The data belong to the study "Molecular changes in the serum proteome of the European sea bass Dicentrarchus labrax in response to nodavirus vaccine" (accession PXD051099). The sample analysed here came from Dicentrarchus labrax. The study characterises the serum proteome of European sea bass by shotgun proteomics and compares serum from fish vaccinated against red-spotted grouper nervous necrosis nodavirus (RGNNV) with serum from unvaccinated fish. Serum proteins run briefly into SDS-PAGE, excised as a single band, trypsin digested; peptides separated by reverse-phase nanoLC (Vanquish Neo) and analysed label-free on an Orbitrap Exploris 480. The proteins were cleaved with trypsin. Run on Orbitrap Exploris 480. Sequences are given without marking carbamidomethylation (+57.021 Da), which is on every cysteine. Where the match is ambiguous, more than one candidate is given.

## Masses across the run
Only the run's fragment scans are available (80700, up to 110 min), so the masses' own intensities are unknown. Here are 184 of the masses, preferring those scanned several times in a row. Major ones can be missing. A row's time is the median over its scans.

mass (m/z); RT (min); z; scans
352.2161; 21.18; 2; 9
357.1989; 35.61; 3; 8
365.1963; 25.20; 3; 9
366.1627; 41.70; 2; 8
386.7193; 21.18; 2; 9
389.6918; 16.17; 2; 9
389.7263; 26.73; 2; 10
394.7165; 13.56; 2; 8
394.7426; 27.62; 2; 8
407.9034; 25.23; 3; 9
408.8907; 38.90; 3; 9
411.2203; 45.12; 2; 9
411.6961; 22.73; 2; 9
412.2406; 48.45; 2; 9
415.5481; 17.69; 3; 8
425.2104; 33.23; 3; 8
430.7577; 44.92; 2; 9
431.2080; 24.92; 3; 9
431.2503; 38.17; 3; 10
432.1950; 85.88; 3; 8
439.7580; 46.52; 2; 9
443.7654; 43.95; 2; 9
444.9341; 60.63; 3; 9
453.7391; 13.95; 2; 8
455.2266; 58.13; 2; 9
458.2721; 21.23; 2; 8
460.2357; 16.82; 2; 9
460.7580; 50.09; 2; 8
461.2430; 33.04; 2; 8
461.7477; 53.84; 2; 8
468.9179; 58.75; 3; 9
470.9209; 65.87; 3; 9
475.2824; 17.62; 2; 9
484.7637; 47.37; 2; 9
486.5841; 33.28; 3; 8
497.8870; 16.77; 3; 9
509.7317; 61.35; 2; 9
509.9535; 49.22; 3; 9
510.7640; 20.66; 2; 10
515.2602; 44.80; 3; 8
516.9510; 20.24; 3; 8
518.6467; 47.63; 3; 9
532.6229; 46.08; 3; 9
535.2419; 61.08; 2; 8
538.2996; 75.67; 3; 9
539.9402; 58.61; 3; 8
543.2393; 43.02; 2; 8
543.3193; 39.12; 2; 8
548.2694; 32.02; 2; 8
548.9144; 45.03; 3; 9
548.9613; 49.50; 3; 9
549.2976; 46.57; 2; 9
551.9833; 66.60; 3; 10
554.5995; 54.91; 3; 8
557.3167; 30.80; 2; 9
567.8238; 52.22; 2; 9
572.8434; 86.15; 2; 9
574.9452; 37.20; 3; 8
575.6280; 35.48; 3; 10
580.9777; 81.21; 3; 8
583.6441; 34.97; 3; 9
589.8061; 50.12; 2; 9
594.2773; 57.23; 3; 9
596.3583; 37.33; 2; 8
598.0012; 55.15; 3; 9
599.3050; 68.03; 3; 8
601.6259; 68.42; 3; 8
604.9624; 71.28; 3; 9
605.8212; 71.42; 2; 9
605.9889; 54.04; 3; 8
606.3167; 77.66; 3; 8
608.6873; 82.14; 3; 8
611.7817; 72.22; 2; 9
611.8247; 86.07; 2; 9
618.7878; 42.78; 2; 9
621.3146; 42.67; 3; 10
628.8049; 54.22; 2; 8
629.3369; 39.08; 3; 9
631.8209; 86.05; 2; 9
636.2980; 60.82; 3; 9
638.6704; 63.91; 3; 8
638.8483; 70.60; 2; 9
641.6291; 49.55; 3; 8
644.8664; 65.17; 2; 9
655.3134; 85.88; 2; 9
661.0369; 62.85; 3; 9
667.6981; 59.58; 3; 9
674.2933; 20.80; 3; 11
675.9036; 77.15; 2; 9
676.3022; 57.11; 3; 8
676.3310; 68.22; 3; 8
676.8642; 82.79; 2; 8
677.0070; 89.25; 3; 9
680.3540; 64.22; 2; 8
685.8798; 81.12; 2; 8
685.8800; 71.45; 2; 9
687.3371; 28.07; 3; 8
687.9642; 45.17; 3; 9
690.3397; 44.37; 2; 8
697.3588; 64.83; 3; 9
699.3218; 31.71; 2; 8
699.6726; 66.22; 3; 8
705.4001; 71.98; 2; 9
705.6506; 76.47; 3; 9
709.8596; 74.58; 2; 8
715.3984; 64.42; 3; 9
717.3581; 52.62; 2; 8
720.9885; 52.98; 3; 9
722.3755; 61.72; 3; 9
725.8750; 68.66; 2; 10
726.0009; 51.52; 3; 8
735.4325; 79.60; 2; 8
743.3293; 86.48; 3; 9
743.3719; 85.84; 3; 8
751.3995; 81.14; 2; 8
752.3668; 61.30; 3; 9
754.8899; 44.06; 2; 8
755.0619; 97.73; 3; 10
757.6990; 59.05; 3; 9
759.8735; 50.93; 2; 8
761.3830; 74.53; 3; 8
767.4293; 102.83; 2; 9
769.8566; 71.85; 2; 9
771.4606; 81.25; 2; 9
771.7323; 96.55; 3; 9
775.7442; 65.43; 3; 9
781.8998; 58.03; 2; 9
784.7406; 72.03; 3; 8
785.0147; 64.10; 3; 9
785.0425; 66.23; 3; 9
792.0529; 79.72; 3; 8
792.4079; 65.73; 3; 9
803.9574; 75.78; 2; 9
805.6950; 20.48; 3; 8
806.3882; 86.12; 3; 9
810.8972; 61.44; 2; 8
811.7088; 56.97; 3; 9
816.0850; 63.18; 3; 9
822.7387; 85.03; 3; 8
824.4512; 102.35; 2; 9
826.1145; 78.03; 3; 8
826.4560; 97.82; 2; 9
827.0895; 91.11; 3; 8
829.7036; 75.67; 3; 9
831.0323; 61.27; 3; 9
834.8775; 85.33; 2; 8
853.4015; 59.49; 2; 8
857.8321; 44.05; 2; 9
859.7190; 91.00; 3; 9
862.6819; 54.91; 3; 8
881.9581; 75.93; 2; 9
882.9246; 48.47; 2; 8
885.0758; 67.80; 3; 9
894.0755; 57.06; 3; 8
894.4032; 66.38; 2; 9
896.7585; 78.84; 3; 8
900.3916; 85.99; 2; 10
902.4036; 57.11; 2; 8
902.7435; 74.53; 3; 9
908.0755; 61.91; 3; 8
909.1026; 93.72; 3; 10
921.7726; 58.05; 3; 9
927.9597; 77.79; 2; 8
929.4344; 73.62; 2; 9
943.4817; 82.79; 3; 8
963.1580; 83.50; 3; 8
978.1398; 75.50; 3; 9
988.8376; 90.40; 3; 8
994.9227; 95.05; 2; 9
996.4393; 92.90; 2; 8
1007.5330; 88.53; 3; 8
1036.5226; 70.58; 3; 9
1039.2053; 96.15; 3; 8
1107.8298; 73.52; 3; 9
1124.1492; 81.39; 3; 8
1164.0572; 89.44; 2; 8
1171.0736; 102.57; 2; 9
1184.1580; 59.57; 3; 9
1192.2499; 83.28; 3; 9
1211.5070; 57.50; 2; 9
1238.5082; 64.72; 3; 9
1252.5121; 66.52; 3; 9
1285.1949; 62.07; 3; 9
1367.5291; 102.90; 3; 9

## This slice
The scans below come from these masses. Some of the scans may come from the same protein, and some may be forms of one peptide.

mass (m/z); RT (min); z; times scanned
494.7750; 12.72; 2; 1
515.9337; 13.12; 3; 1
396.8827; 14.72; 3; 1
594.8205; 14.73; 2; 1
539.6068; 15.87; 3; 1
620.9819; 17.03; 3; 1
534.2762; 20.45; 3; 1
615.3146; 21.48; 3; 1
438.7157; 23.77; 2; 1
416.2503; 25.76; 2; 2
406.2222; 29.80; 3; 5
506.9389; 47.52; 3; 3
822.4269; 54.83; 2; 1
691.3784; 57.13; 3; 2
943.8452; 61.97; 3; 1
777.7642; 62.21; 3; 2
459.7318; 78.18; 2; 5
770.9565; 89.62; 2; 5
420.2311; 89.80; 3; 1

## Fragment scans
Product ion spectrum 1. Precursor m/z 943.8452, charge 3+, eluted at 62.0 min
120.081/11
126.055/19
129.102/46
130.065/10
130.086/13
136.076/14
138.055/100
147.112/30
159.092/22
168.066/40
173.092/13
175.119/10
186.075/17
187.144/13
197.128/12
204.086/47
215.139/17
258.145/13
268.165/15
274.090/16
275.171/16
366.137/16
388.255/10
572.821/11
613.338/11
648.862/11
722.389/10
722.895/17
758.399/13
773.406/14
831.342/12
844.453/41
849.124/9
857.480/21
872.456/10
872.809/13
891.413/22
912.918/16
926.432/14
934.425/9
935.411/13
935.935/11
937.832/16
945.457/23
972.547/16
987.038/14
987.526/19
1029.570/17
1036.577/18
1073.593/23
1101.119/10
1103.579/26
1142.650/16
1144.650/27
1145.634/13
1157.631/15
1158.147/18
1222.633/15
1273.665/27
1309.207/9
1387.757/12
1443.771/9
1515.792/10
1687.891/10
Match: LTATENKVTAITAELEATKAEQQLQK
Chance of being right: 0.99
Source protein: C1q domain-containing protein (LOC127369262, A0A8C4H1B5)
Identified fragments:
129.102: y1-H2O
130.086: y1-NH3
147.112: y1
173.092: int TA
187.144: a2
197.128: b2-H2O
215.139: b2
258.145: y2-NH3
268.165: b3-H2O
275.171: y2
388.255: y3
572.821: y10++
613.338: b12-H2O++
648.862: b13-H2O++
722.389: b14++
722.895: b14++ M+1
758.399: b7
773.406: y6
844.453: y7
857.480: b8
937.832: parent-H2O+++
972.547: y8
987.038: y18++
1029.570: b10
1036.577: y19++
1073.593: y9
1142.650: b11
1144.650: y10
1157.631: b22++
1273.665: y11
1443.771: b14
1515.792: y13
1687.891: y15

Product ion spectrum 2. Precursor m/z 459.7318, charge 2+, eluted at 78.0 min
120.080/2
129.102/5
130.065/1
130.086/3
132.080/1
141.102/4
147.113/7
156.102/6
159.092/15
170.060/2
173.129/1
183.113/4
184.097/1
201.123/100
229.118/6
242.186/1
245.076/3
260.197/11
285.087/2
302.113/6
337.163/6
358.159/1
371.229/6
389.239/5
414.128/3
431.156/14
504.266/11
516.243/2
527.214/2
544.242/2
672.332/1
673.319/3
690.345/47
Match: DIWDELK
Chance of being right: 0.90
Source protein: C1q domain-containing protein (LOC127369262, A0A8C4H1B5)
Identified fragments:
129.102: y1-H2O
130.086: y1-NH3
147.113: y1
159.092: immonium W
201.123: a2
229.118: b2
242.186: y2-H2O
245.076: int DE
260.197: y2
302.113: int WD
337.163: y5-NH3++
358.159: int DEL
371.229: y3-H2O
389.239: y3
431.156: int WDE
504.266: y4
544.242: int IWDE
672.332: y5-H2O
673.319: y5-NH3
690.345: y5

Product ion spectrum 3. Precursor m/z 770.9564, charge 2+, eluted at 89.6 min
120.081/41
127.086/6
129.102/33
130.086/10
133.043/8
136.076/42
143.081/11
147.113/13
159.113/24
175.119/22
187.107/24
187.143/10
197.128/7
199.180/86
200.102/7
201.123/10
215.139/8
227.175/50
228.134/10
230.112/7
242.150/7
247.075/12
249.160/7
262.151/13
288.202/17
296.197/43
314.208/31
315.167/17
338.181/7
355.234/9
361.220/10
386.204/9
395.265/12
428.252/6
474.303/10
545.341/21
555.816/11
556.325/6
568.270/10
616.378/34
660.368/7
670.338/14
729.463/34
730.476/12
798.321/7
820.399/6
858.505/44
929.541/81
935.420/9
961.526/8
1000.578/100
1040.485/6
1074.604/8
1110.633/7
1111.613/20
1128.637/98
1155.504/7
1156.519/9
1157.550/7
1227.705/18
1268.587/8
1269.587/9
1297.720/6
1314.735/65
Match: LISVQAAELAALVSR
Chance of being right: 0.99
Source protein: C1q domain-containing protein (LOC127369262, A0A8C4H1B5)
Identified fragments:
143.081: int AA
159.113: int SV-CO
175.119: y1
187.107: int SV
199.180: a2
200.102: int QA
201.123: int IS
227.175: b2
228.134: int VQ
262.151: y2
296.197: b3-H2O
314.208: b3
315.167: int SVQ
355.234: int AALV
361.220: y3
386.204: int SVQA
395.265: b4-H2O
428.252: int ISVQ
474.303: y4
545.341: y5
555.816: y11-H2O++
616.378: y6
729.463: y7
858.505: y8
929.541: y9
1000.578: y10
1110.633: y11-H2O
1111.613: y11-NH3
1128.637: y11
1227.705: y12
1297.720: y13-NH3
1314.735: y13

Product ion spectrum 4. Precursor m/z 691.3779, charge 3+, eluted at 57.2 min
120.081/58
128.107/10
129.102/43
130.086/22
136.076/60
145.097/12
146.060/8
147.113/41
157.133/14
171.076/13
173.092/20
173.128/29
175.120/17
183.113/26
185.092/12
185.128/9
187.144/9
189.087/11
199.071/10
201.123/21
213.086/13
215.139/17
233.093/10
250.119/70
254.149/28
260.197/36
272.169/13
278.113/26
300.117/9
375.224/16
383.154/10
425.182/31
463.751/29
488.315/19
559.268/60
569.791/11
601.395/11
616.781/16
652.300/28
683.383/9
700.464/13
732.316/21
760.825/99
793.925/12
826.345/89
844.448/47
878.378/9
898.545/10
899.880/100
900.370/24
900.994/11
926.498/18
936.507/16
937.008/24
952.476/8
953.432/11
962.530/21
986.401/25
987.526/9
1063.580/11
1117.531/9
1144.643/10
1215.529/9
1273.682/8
Compared with scan 1, the neutral mass is about 757.40 Da lighter. Recurring here: that scan's y1, y7, y10 and y11.
Match: VTAITAELEATKAEQQLQK
Chance of being right: 0.90
Source protein: C1q domain-containing protein (LOC127369262, A0A8C4H1B5)
Identified fragments:
129.102: y1-H2O
130.086: y1-NH3
147.113: y1
173.128: a2
183.113: b2-H2O
201.123: b2
254.149: b3-H2O
793.925: y14++
844.448: y7
900.994: y16++
936.507: y17++
937.008: y17++ M+1
1144.643: y10
1273.682: y11

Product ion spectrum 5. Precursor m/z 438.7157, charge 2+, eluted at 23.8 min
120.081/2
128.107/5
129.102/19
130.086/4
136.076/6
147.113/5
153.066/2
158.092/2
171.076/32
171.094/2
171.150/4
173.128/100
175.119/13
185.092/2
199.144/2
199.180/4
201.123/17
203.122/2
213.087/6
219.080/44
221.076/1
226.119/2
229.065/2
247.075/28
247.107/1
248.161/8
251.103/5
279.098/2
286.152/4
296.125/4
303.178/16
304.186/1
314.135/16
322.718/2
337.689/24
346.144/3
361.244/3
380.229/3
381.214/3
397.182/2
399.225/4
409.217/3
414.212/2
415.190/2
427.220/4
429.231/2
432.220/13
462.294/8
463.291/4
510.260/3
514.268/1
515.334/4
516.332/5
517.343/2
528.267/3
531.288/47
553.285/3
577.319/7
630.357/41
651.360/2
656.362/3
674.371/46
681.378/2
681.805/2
Match: DMVVEQR
Chance of being right: 0.99
Source protein: C1q domain-containing protein (LOC127369262, A0A8C4H1B5)
Identified fragments:
158.092: y1-NH3
175.119: y1
219.080: a2
229.065: b2-H2O
247.075: b2
286.152: y2-NH3
303.178: y2
346.144: b3
414.212: y3-H2O
415.190: y3-NH3
432.220: y3
531.288: y4
630.357: y5
Probably co-isolated: TVPDTITK, charge 2, m/z 437.75; its peaks: y1 147.113, b2 201.123, y2 248.161, y3 361.244, y4 462.294, y5 577.319, y6 674.371

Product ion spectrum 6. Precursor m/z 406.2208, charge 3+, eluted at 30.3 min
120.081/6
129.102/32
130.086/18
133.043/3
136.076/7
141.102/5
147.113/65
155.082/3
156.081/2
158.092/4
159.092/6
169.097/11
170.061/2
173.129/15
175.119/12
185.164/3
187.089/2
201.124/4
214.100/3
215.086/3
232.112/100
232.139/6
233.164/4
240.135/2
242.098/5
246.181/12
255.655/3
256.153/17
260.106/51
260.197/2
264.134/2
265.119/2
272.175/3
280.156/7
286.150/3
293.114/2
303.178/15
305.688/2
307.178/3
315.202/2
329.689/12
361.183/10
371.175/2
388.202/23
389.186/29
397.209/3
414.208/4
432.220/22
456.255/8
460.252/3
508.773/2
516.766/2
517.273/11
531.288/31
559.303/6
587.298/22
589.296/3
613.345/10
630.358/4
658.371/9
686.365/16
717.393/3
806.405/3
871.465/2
Compared with scan 5, the neutral mass is about 340.22 Da heavier. Recurring here: that scan's y1, y2, y3, y4 and y5. Shifted by that mass: scan 5's b2 to 587.298 (b5 here), b3 to 686.365 (b6 here).
Match: ALRDMVVEQR
Chance of being right: 0.99
Source protein: C1q domain-containing protein (LOC127369262, A0A8C4H1B5)
Identified fragments:
158.092: y1-NH3
175.119: y1
286.150: y2-NH3
303.178: y2
414.208: y3-H2O
432.220: y3
456.255: b4
516.766: y8++
531.288: y4
559.303: a5
587.298: b5
630.358: y5
658.371: a6
686.365: b6

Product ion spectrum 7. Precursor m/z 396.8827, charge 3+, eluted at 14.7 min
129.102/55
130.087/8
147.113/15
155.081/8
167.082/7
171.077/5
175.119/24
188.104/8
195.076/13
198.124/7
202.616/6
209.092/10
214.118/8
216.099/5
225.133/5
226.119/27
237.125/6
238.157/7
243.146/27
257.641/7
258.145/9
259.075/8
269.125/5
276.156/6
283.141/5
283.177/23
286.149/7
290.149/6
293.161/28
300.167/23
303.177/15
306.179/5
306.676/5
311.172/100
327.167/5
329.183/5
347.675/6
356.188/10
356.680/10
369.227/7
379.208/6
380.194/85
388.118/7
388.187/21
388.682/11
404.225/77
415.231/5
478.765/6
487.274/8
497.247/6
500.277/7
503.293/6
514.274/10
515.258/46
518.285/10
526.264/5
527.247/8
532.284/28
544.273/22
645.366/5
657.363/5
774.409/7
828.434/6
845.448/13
Match: NTKAELQTQR
Chance of being right: 0.99
Source protein: C1q domain-containing protein (LOC127369262, A0A8C4H1B5)
Identified fragments:
175.119: y1
188.104: a2
202.616: y3++
216.099: b2
257.641: y4-H2O++
286.149: y2-NH3
303.177: y2
327.167: b3-NH3
329.183: b6++
404.225: y3
415.231: b4
478.765: y8-NH3++
487.274: y8++
514.274: y4-H2O
515.258: y4-NH3
526.264: b5-H2O
527.247: b5-NH3
532.284: y4
544.273: b5
645.366: y5
657.363: b6
774.409: y6
845.448: y7

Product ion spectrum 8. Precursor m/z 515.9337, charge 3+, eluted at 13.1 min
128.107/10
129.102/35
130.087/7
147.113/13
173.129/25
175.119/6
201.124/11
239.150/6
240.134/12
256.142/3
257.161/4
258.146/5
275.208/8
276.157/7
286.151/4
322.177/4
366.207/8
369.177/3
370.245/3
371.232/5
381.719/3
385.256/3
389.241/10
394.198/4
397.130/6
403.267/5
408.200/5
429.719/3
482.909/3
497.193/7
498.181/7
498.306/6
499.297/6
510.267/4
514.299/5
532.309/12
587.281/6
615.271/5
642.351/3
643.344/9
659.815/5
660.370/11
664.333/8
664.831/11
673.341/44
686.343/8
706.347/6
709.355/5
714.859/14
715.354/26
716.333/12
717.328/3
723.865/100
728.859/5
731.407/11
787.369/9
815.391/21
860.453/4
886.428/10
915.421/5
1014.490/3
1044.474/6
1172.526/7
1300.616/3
Match: VTAREEEAQEQKK
Chance of being right: 0.99
Source protein: C1q domain-containing protein (LOC127369262, A0A8C4H1B5)
Identified fragments:
129.102: y1-H2O
130.087: y1-NH3
147.113: y1
173.129: a2
201.124: b2
257.161: int QK
258.146: y4-NH3++
275.208: y2
286.151: int RE
322.177: y5-NH3++
366.207: y6++
385.256: y3-H2O
403.267: y3
408.200: b7++
482.909: y12+++
514.299: y4-H2O
532.309: y4
643.344: y5-NH3
660.370: y5
664.333: y11-H2O++
664.831: y11-NH3++
673.341: y11++
686.343: b6
714.859: y12-H2O++
715.354: y12-NH3++
723.865: y12++
731.407: y6
815.391: b7
860.453: y7
886.428: b8
1014.490: b9

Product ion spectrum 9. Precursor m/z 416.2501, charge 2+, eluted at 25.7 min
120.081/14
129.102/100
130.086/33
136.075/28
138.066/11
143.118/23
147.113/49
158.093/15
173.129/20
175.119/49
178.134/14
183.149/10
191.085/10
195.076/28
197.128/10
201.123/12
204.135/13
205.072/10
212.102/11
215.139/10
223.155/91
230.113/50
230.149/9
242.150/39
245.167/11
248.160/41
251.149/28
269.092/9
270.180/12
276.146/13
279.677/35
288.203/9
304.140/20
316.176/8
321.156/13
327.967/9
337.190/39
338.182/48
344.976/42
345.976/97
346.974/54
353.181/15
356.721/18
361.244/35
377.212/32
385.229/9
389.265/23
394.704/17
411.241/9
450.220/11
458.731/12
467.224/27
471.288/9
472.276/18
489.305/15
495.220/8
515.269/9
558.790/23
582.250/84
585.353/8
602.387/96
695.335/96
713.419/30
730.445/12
Match: TQLQLTK
Chance of being right: 0.99
Source protein: C1q domain-containing protein (LOC127369262, A0A8C4H1B5)
Identified fragments:
129.102: y1-H2O
130.086: y1-NH3
147.113: y1
212.102: b2-H2O
230.113: b2
230.149: y2-H2O
248.160: y2
356.721: y6-H2O++
361.244: y3
471.288: y4-H2O
472.276: y4-NH3
489.305: y4
602.387: y5
713.419: y6-NH3
730.445: y6

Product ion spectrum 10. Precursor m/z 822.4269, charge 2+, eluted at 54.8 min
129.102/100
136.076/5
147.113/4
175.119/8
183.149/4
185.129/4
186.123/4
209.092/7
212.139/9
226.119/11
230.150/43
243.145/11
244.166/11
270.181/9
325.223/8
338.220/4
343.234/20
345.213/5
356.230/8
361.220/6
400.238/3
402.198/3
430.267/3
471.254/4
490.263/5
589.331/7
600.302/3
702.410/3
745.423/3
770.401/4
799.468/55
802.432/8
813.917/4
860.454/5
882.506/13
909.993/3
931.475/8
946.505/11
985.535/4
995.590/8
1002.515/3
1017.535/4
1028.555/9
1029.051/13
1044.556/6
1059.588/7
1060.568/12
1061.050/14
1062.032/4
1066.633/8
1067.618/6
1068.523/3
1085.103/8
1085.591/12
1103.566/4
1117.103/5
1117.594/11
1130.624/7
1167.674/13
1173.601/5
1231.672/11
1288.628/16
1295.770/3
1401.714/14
Match: NKLDELEGTIADTPK
Chance of being right: 0.99
Source protein: C1q domain-containing protein (LOC127369262, A0A8C4H1B5)
Identified fragments:
129.102: y1-H2O
147.113: y1
226.119: b2-NH3
243.145: b2
244.166: y2
338.220: b3-H2O
345.213: y3
356.230: b3
471.254: b4
600.302: b5
802.432: y8
813.917: parent-NH3++
931.475: y9
1044.556: y10
1173.601: y11
1288.628: y12
1401.714: y13
Probably co-isolated: TKISTNVEETKTALM(ox)PIVESVR, charge 3, m/z 821.44; its peaks: y1 175.119, b2 230.150, b3 343.234, y3 361.220, b4 430.267, y4 490.263, y5 589.331, y7 799.468, y8 946.505, b9 1002.515, y9 1059.588, b10 1103.566, y10 1130.624, y11 1231.672

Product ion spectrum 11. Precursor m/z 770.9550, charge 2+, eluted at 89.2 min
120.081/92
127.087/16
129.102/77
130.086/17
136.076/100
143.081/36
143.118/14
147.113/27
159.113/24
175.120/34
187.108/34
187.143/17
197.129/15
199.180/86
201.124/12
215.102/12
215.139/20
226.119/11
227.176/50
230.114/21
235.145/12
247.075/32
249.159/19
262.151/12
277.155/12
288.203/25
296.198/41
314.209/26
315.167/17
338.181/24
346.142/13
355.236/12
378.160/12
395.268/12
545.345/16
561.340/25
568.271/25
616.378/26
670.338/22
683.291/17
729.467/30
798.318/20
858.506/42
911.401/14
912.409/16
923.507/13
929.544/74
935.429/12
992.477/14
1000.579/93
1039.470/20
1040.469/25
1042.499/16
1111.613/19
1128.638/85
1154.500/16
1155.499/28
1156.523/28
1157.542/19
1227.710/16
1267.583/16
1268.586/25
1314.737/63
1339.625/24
Same precursor as scan 3 and at about the same time. The peaks in common include scan 3's y6, y7, y8, y9, y10, y11, y12 and y13.
Match: LISVQAAELAALVSR
Chance of being right: 0.99
Source protein: C1q domain-containing protein (LOC127369262, A0A8C4H1B5)
Identified fragments:
175.120: y1
199.180: a2
227.176: b2
262.151: y2
296.198: b3-H2O
314.209: b3
315.167: int SVQ
355.236: int AALV
395.268: b4-H2O
545.345: y5
616.378: y6
729.467: y7
858.506: y8
929.544: y9
1000.579: y10
1111.613: y11-NH3
1128.638: y11
1227.710: y12
1314.737: y13

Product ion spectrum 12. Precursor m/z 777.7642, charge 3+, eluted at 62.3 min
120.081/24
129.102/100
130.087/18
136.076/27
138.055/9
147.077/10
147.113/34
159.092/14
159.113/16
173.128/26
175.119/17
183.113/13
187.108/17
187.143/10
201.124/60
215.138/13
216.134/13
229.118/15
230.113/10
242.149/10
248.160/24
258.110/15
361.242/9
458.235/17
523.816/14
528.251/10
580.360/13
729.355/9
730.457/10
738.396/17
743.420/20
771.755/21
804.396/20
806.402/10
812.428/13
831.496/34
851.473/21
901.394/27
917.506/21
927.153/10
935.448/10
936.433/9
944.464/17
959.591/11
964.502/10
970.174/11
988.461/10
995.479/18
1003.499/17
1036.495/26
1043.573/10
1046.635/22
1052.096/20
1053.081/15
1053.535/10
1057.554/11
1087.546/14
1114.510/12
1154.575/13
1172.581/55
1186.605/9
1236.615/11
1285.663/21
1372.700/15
Against scan 9, the neutral mass is about 1499.79 Da heavier. Shared peaks include that scan's y1, y2, y3 and y6.
Match: EVTSLREELDISKTQLQLTK
Chance of being right: 0.99
Source protein: C1q domain-containing protein (LOC127369262, A0A8C4H1B5)
Identified fragments:
129.102: y1-H2O
130.087: y1-NH3
147.113: y1
201.124: a2
229.118: b2
248.160: y2
361.242: y3
523.816: y9++
580.360: y10++
730.457: y6
771.755: parent-H2O+++
831.496: y7
944.464: b8
959.591: y8
1043.573: y18-NH3++
1046.635: y9
1052.096: y18++
1057.554: b9
1154.575: b10-H2O
1172.581: b10
1285.663: b11
1372.700: b12

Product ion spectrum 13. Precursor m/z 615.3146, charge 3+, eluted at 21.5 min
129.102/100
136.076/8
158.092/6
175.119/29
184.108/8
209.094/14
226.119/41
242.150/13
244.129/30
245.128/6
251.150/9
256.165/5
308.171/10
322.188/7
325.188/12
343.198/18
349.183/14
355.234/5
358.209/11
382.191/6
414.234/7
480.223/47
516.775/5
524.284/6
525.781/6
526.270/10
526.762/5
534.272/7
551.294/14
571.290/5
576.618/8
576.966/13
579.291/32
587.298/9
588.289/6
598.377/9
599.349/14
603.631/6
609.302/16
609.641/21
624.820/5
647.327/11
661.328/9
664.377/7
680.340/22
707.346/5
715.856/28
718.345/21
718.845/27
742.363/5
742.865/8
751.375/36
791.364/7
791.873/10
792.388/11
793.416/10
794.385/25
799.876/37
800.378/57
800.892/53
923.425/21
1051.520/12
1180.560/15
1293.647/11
Match: DKVAHLEKENTVMSSR
Chance of being right: 0.99
Source protein: C1q domain-containing protein (LOC127369262, A0A8C4H1B5)
Identified fragments:
158.092: y1-NH3
175.119: y1
226.119: b2-H2O
244.129: b2
245.128: y2-NH3
251.150: int HL
308.171: int VAH
322.188: int AHL
325.188: b3-H2O
343.198: b3
349.183: y3
414.234: b4
480.223: y4
516.775: b9-H2O++
525.781: b9++
534.272: b5-NH3
551.294: b5
579.291: y5
609.641: parent-NH3+++
624.820: b11-NH3++
647.327: y11++
664.377: b6
680.340: y6
707.346: y12-NH3++
715.856: y12++
742.363: y13-H2O++
742.865: y13-NH3++
751.375: y13++
793.416: b7
794.385: y7
923.425: y8
1051.520: y9
1180.560: y10
1293.647: y11

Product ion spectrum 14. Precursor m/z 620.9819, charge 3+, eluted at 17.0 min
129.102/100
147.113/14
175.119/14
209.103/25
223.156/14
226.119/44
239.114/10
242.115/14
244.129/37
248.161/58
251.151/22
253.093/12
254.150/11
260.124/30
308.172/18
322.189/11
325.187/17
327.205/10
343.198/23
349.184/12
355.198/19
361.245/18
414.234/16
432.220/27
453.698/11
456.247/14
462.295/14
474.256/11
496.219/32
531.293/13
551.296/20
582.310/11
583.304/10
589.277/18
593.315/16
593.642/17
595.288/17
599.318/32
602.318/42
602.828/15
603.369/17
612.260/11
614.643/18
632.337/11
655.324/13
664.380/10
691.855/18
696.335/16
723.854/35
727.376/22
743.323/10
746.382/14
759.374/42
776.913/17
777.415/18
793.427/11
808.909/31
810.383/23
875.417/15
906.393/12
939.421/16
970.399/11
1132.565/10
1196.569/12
Match: DKVAHLEKENTVM(ox)SSR picked at isotope +1
Chance of being right: 0.99
Source protein: C1q domain-containing protein (LOC127369262, A0A8C4H1B5)
Identified fragments:
175.119: y1
226.119: b2-H2O
244.129: b2
308.172: int VAH
322.189: int AHL
325.187: b3-H2O
343.198: b3
349.184: y3
414.234: b4
432.220: y4-CH4SO
496.219: y4
531.293: y5-CH4SO
551.296: b5
582.310: y15+++
595.288: y5
599.318: parent-CH4SO+++
614.643: parent-H2O+++
632.337: y6-CH4SO
655.324: y11++
664.380: b6
691.855: y12-CH4SO++
696.335: y6
723.854: y12++
727.376: y13-CH4SO++
746.382: y7-CH4SO
759.374: y13++
776.913: y14-CH4SO++
777.415: y14-CH4SO++ M+1
793.427: b7
808.909: y14++
810.383: y7
939.421: y8
1132.565: y10-CH4SO
1196.569: y10

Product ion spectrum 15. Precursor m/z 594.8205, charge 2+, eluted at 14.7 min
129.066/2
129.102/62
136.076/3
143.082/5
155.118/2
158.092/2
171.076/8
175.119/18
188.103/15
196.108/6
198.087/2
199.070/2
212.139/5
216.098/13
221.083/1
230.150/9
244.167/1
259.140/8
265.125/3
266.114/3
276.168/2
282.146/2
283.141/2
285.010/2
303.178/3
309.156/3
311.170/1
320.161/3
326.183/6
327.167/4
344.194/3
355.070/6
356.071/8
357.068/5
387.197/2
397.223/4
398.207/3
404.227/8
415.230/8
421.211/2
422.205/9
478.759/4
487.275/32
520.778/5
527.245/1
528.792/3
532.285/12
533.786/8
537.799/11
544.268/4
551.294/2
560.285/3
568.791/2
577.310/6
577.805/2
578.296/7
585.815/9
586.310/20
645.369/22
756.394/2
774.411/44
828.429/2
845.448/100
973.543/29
The same neutral mass as scan 7, at another charge and at about the same time. Recurring here: that scan's y1, y2, y3, y4, y5, y6, y7 and y8++.
Match: NTKAELQTQR
Chance of being right: 0.99
Source protein: C1q domain-containing protein (LOC127369262, A0A8C4H1B5)
Identified fragments:
158.092: y1-NH3
175.119: y1
188.103: a2
198.087: b2-H2O
199.070: b2-NH3
212.139: int TK-H2O
216.098: b2
230.150: int TK
303.178: y2
326.183: b3-H2O
327.167: b3-NH3
344.194: b3
387.197: y3-NH3
397.223: b4-H2O
398.207: b4-NH3
404.227: y3
415.230: b4
478.759: y8-NH3++
487.275: y8++
527.245: b5-NH3
528.792: y9-H2O++
532.285: y4
537.799: y9++
544.268: b5
585.815: parent-H2O++
586.310: parent-NH3++
645.369: y5
756.394: y6-H2O
774.411: y6
828.429: y7-NH3
845.448: y7
973.543: y8

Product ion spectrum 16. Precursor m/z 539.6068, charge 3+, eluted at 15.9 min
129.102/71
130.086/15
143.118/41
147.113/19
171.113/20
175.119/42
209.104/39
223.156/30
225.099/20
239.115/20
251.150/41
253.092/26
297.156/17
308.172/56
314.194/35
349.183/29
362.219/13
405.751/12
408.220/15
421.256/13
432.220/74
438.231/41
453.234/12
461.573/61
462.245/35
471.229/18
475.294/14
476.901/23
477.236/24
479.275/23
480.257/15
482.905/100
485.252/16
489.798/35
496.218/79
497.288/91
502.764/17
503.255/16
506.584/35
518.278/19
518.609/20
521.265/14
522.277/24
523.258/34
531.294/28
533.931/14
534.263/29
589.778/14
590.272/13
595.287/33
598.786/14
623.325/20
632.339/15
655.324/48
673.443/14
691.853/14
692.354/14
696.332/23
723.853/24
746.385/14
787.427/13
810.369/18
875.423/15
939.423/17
Match: VAHLEKENTVM(ox)SSR
Chance of being right: 0.99
Source protein: C1q domain-containing protein (LOC127369262, A0A8C4H1B5)
Identified fragments:
143.118: a2
171.113: b2
175.119: y1
308.172: b3
349.183: y3
421.256: b4
432.220: y4-CH4SO
482.905: y12+++
496.218: y4
502.764: b9-H2O++
503.255: b9-NH3++
506.584: y13+++
533.931: parent-NH3+++
534.263: y9++
589.778: y10-H2O++
590.272: y10-NH3++
595.287: y5
598.786: y10++
623.325: y11-CH4SO++
632.339: y6-CH4SO
655.324: y11++
691.853: y12-CH4SO++
692.354: y12-CH4SO++ M+1
696.332: y6
723.853: y12++
810.369: y7
875.423: y8-CH4SO
939.423: y8

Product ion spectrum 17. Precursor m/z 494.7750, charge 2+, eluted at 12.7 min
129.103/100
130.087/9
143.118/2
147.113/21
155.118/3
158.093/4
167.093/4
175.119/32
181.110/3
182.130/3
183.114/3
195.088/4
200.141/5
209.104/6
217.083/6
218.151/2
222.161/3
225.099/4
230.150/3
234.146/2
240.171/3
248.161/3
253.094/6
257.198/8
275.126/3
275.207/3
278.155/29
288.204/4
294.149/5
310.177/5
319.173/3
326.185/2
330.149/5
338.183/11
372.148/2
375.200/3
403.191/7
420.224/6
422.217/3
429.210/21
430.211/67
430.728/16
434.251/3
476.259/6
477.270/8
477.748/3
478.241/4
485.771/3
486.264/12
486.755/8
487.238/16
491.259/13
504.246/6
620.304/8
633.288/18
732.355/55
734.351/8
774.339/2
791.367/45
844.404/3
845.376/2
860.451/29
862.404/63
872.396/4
Match: KKVEEAER
Chance of being right: 0.99
Source protein: C1q domain-containing protein (LOC127369262, A0A8C4H1B5)
Identified fragments:
158.093: y1-NH3
175.119: y1
240.171: b2-NH3
257.198: b2
375.200: y3
422.217: y7-NH3++
430.728: y7++
485.771: parent-H2O++
486.264: parent-NH3++
504.246: y4
633.288: y5
732.355: y6
860.451: y7
Probably co-isolated: KAGNEATSGR, charge 2, m/z 495.75; its peaks: b2 200.141, y3 319.173, y4 420.224, y5 491.259, y6 620.304, y8 791.367, y9 862.404

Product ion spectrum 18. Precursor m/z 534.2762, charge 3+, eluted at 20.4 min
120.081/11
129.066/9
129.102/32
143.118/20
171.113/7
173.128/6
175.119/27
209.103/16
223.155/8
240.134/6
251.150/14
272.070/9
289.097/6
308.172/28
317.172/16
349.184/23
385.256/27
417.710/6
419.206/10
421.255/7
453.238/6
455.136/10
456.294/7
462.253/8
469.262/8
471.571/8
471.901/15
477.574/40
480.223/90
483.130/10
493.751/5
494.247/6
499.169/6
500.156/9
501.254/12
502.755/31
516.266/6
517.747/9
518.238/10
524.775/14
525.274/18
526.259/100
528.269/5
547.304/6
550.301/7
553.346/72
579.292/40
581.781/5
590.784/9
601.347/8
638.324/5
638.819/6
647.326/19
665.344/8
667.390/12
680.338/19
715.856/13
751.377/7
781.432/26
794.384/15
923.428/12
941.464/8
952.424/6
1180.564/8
Against scan 16, this peptide measures about 15.99 Da lighter. Shared peaks include that scan's b2, b3, b4, y1 and y3. Moved by the same mass: that scan's y4 to 480.223, y5 to 579.292, y6 to 680.338, y7 to 794.384, y8 to 923.428.
Match: VAHLEKENTVMSSR
Chance of being right: 0.99
Source protein: C1q domain-containing protein (LOC127369262, A0A8C4H1B5)
Identified fragments:
143.118: a2
171.113: b2
175.119: y1
209.103: int AH
223.155: int HL-CO
251.150: int HL
308.172: b3
349.184: y3
421.255: b4
477.574: y12+++
480.223: y4
501.254: y13+++
517.747: y9-NH3++
526.259: y9++
528.269: parent-H2O+++
550.301: b5
579.292: y5
581.781: y10-H2O++
590.784: y10++
638.324: y11-H2O++
638.819: y11-NH3++
647.326: y11++
680.338: y6
715.856: y12++
751.377: y13++
794.384: y7
923.428: y8
1180.564: y10
Probably co-isolated: QCNNPAPLR, charge 2, m/z 535.26; its peaks: b2 289.097, y3 385.256, y4 456.294, y5 553.346, y6 667.390, y7 781.432, y8 941.464

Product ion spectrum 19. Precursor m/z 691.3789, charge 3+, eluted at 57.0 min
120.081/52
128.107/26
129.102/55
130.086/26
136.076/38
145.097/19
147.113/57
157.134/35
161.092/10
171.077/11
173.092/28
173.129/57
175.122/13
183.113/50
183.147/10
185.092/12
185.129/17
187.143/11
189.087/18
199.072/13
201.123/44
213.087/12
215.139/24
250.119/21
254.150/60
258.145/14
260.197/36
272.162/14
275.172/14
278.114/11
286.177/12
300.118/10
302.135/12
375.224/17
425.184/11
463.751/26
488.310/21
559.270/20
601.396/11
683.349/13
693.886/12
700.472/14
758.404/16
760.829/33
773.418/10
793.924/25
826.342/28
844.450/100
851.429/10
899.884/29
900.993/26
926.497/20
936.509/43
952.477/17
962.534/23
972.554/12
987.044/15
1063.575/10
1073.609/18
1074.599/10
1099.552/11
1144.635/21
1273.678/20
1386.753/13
The same precursor as scan 4 and at about the same time. The peaks in common include that scan's b2, y1, y7, y10, y11, y14++, y16++ and y17++.
Match: VTAITAELEATKAEQQLQK
Chance of being right: 0.99
Source protein: C1q domain-containing protein (LOC127369262, A0A8C4H1B5)
Identified fragments:
129.102: y1-H2O
130.086: y1-NH3
145.097: int TA-CO
147.113: y1
157.134: int AI-CO
173.092: int TA
173.129: a2
183.113: b2-H2O
185.129: int AI
187.143: int IT-CO
201.123: b2
215.139: int IT
254.150: b3-H2O
258.145: y2-NH3
272.162: b3
275.172: y2
286.177: int TAI
302.135: int TAE
693.886: y12++
758.404: y13++
773.418: y6
793.924: y14++
844.450: y7
900.993: y16++
936.509: y17++
972.554: y8
987.044: y18++
1073.609: y9
1144.635: y10
1273.678: y11
1386.753: y12

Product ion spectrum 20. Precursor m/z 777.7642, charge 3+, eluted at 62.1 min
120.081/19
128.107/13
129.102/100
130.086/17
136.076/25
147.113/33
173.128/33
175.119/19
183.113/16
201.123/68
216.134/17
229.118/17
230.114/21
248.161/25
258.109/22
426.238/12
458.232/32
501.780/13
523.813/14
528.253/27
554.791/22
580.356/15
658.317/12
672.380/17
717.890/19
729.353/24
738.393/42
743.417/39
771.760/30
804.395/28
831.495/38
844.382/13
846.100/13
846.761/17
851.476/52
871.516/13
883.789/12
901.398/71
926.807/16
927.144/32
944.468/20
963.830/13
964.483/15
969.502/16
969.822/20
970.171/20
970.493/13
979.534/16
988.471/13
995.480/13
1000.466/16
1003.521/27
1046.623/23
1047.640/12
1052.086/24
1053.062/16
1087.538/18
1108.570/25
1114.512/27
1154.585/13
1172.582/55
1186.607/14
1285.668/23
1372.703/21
The same precursor as scan 12 and at about the same time. Recurring here: that scan's b12, y1, y2, y7, y9, y9++, y10++ and y18++.
Match: EVTSLREELDISKTQLQLTK
Chance of being right: 0.90
Source protein: C1q domain-containing protein (LOC127369262, A0A8C4H1B5)
Identified fragments:
129.102: y1-H2O
130.086: y1-NH3
147.113: y1
201.123: a2
229.118: b2
248.161: y2
523.813: y9++
580.356: y10++
771.760: parent-H2O+++
831.495: y7
944.468: b8
1046.623: y9
1052.086: y18++
1172.582: b10
1285.668: b11
1372.703: b12

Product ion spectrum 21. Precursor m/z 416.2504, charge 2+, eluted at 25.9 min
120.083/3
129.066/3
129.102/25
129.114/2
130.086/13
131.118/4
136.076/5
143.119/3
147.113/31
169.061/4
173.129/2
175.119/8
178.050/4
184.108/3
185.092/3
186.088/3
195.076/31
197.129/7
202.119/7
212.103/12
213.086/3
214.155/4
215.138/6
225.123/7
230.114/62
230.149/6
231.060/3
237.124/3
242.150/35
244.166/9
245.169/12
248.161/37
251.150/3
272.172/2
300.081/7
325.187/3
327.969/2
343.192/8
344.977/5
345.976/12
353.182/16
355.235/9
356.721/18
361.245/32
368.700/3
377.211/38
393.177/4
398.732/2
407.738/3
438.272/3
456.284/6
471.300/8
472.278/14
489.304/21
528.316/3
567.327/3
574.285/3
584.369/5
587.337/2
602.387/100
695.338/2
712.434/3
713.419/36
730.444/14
Same precursor as scan 9 and at about the same time. Recurring here: scan 9's b2, y1, y2, y3, y4, y5 and y6.
Match: TQLQLTK
Chance of being right: 0.99
Source protein: C1q domain-containing protein (LOC127369262, A0A8C4H1B5)
Identified fragments:
129.102: y1-H2O
130.086: y1-NH3
147.113: y1
197.129: int LT-H2O
202.119: a2
212.103: b2-H2O
213.086: b2-NH3
214.155: int QL-CO
215.138: int LT
230.114: b2
230.149: y2-H2O
242.150: int QL
248.161: y2
325.187: b3-H2O
355.235: int LQL
356.721: y6-H2O++
361.245: y3
407.738: parent-NH3++
456.284: int LQLT
472.278: y4-NH3
489.304: y4
602.387: y5
712.434: y6-H2O
713.419: y6-NH3
730.444: y6

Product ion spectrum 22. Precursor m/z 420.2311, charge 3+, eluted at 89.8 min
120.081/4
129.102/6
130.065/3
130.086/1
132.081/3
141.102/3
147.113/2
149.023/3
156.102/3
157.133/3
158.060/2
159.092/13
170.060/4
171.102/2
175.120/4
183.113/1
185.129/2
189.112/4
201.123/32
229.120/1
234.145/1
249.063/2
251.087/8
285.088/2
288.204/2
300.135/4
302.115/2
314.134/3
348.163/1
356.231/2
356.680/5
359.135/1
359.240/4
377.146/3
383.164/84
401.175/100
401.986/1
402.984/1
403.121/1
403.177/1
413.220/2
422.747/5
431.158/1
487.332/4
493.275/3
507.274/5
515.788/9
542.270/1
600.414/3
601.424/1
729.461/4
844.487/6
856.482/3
Compared with scan 2, the neutral mass is about 340.22 Da heavier. Recurring here: scan 2's b2. Moved by the same mass: that scan's y1 to 487.332 (y4 here), y2 to 600.414 (y5 here), y3 to 729.461 (y6 here), y4 to 844.487 (y7 here).
Match: DIWDELKALR
Chance of being right: 0.99
Source protein: C1q domain-containing protein (LOC127369262, A0A8C4H1B5)
Identified fragments:
159.092: immonium W
175.120: y1
201.123: a2
229.120: b2
288.204: y2
356.231: y6-H2O++
359.240: y3
422.747: y7++
431.158: int WDE
487.332: y4
507.274: y8-NH3++
515.788: y8++
600.414: y5
729.461: y6
844.487: y7

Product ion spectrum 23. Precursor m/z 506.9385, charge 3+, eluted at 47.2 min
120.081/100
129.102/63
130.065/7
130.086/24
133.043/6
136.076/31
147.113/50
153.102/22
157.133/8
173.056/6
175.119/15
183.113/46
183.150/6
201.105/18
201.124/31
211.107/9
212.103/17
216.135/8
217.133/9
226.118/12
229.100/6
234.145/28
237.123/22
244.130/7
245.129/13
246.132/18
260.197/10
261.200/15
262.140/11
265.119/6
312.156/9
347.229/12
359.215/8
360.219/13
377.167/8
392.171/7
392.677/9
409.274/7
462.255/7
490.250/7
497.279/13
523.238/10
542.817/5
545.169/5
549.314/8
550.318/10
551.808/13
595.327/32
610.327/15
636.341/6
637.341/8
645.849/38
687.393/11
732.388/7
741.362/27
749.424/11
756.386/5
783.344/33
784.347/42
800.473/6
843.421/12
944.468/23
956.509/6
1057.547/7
Relative to scan 12, the neutral mass is about 812.48 Da lighter. The peaks in common include that scan's b8, b9 and y1. Shifted by that mass, divided by the ion's charge: scan 12's y18++ to 645.849 (y11++ here).
Match: EVTSLREELDISK
Chance of being right: 0.99
Source protein: C1q domain-containing protein (LOC127369262, A0A8C4H1B5)
Identified fragments:
129.102: y1-H2O
130.086: y1-NH3
147.113: y1
201.124: a2
211.107: b2-H2O
216.135: y2-H2O
234.145: y2
312.156: b3-H2O
347.229: y3
462.255: y4
551.808: y9++
595.327: y10++
637.341: y11-NH3++
645.849: y11++
944.468: b8
1057.547: b9

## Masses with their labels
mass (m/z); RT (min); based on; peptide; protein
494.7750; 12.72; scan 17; KKVEEAER; C1q domain-containing protein (A0A8C4H1B5)
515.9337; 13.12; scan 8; VTAREEEAQEQKK; C1q domain-containing protein (A0A8C4H1B5)
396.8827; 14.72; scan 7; NTKAELQTQR; C1q domain-containing protein (A0A8C4H1B5)
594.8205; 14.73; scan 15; NTKAELQTQR; C1q domain-containing protein (A0A8C4H1B5)
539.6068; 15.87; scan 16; VAHLEKENTVM(ox)SSR; C1q domain-containing protein (A0A8C4H1B5)
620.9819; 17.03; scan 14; DKVAHLEKENTVM(ox)SSR picked at isotope +1; C1q domain-containing protein (A0A8C4H1B5)
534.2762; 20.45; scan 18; VAHLEKENTVMSSR; C1q domain-containing protein (A0A8C4H1B5)
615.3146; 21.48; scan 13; DKVAHLEKENTVMSSR; C1q domain-containing protein (A0A8C4H1B5)
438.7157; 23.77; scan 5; DMVVEQR; C1q domain-containing protein (A0A8C4H1B5)
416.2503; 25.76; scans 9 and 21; TQLQLTK; C1q domain-containing protein (A0A8C4H1B5)
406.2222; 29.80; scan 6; ALRDMVVEQR; C1q domain-containing protein (A0A8C4H1B5)
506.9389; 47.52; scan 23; EVTSLREELDISK; C1q domain-containing protein (A0A8C4H1B5)
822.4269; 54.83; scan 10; NKLDELEGTIADTPK; C1q domain-containing protein (A0A8C4H1B5)
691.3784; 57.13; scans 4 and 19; VTAITAELEATKAEQQLQK; C1q domain-containing protein (A0A8C4H1B5)
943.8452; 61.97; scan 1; LTATENKVTAITAELEATKAEQQLQK; C1q domain-containing protein (A0A8C4H1B5)
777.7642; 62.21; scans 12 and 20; EVTSLREELDISKTQLQLTK; C1q domain-containing protein (A0A8C4H1B5)
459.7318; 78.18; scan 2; DIWDELK; C1q domain-containing protein (A0A8C4H1B5)
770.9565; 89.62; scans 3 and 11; LISVQAAELAALVSR; C1q domain-containing protein (A0A8C4H1B5)
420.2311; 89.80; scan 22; DIWDELKALR; C1q domain-containing protein (A0A8C4H1B5)

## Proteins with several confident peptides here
- Scans 1, 2, 3, 4, 5, 6, 7, 8, 9, 10, 11, 12, 13, 14, 15, 16, 17, 18, 19, 20, 21, 22 and 23: 16 peptides of C1q domain-containing protein (LOC127369262, A0A8C4H1B5). These scans cover residues 33-49 and 54-176 of its 312 residues.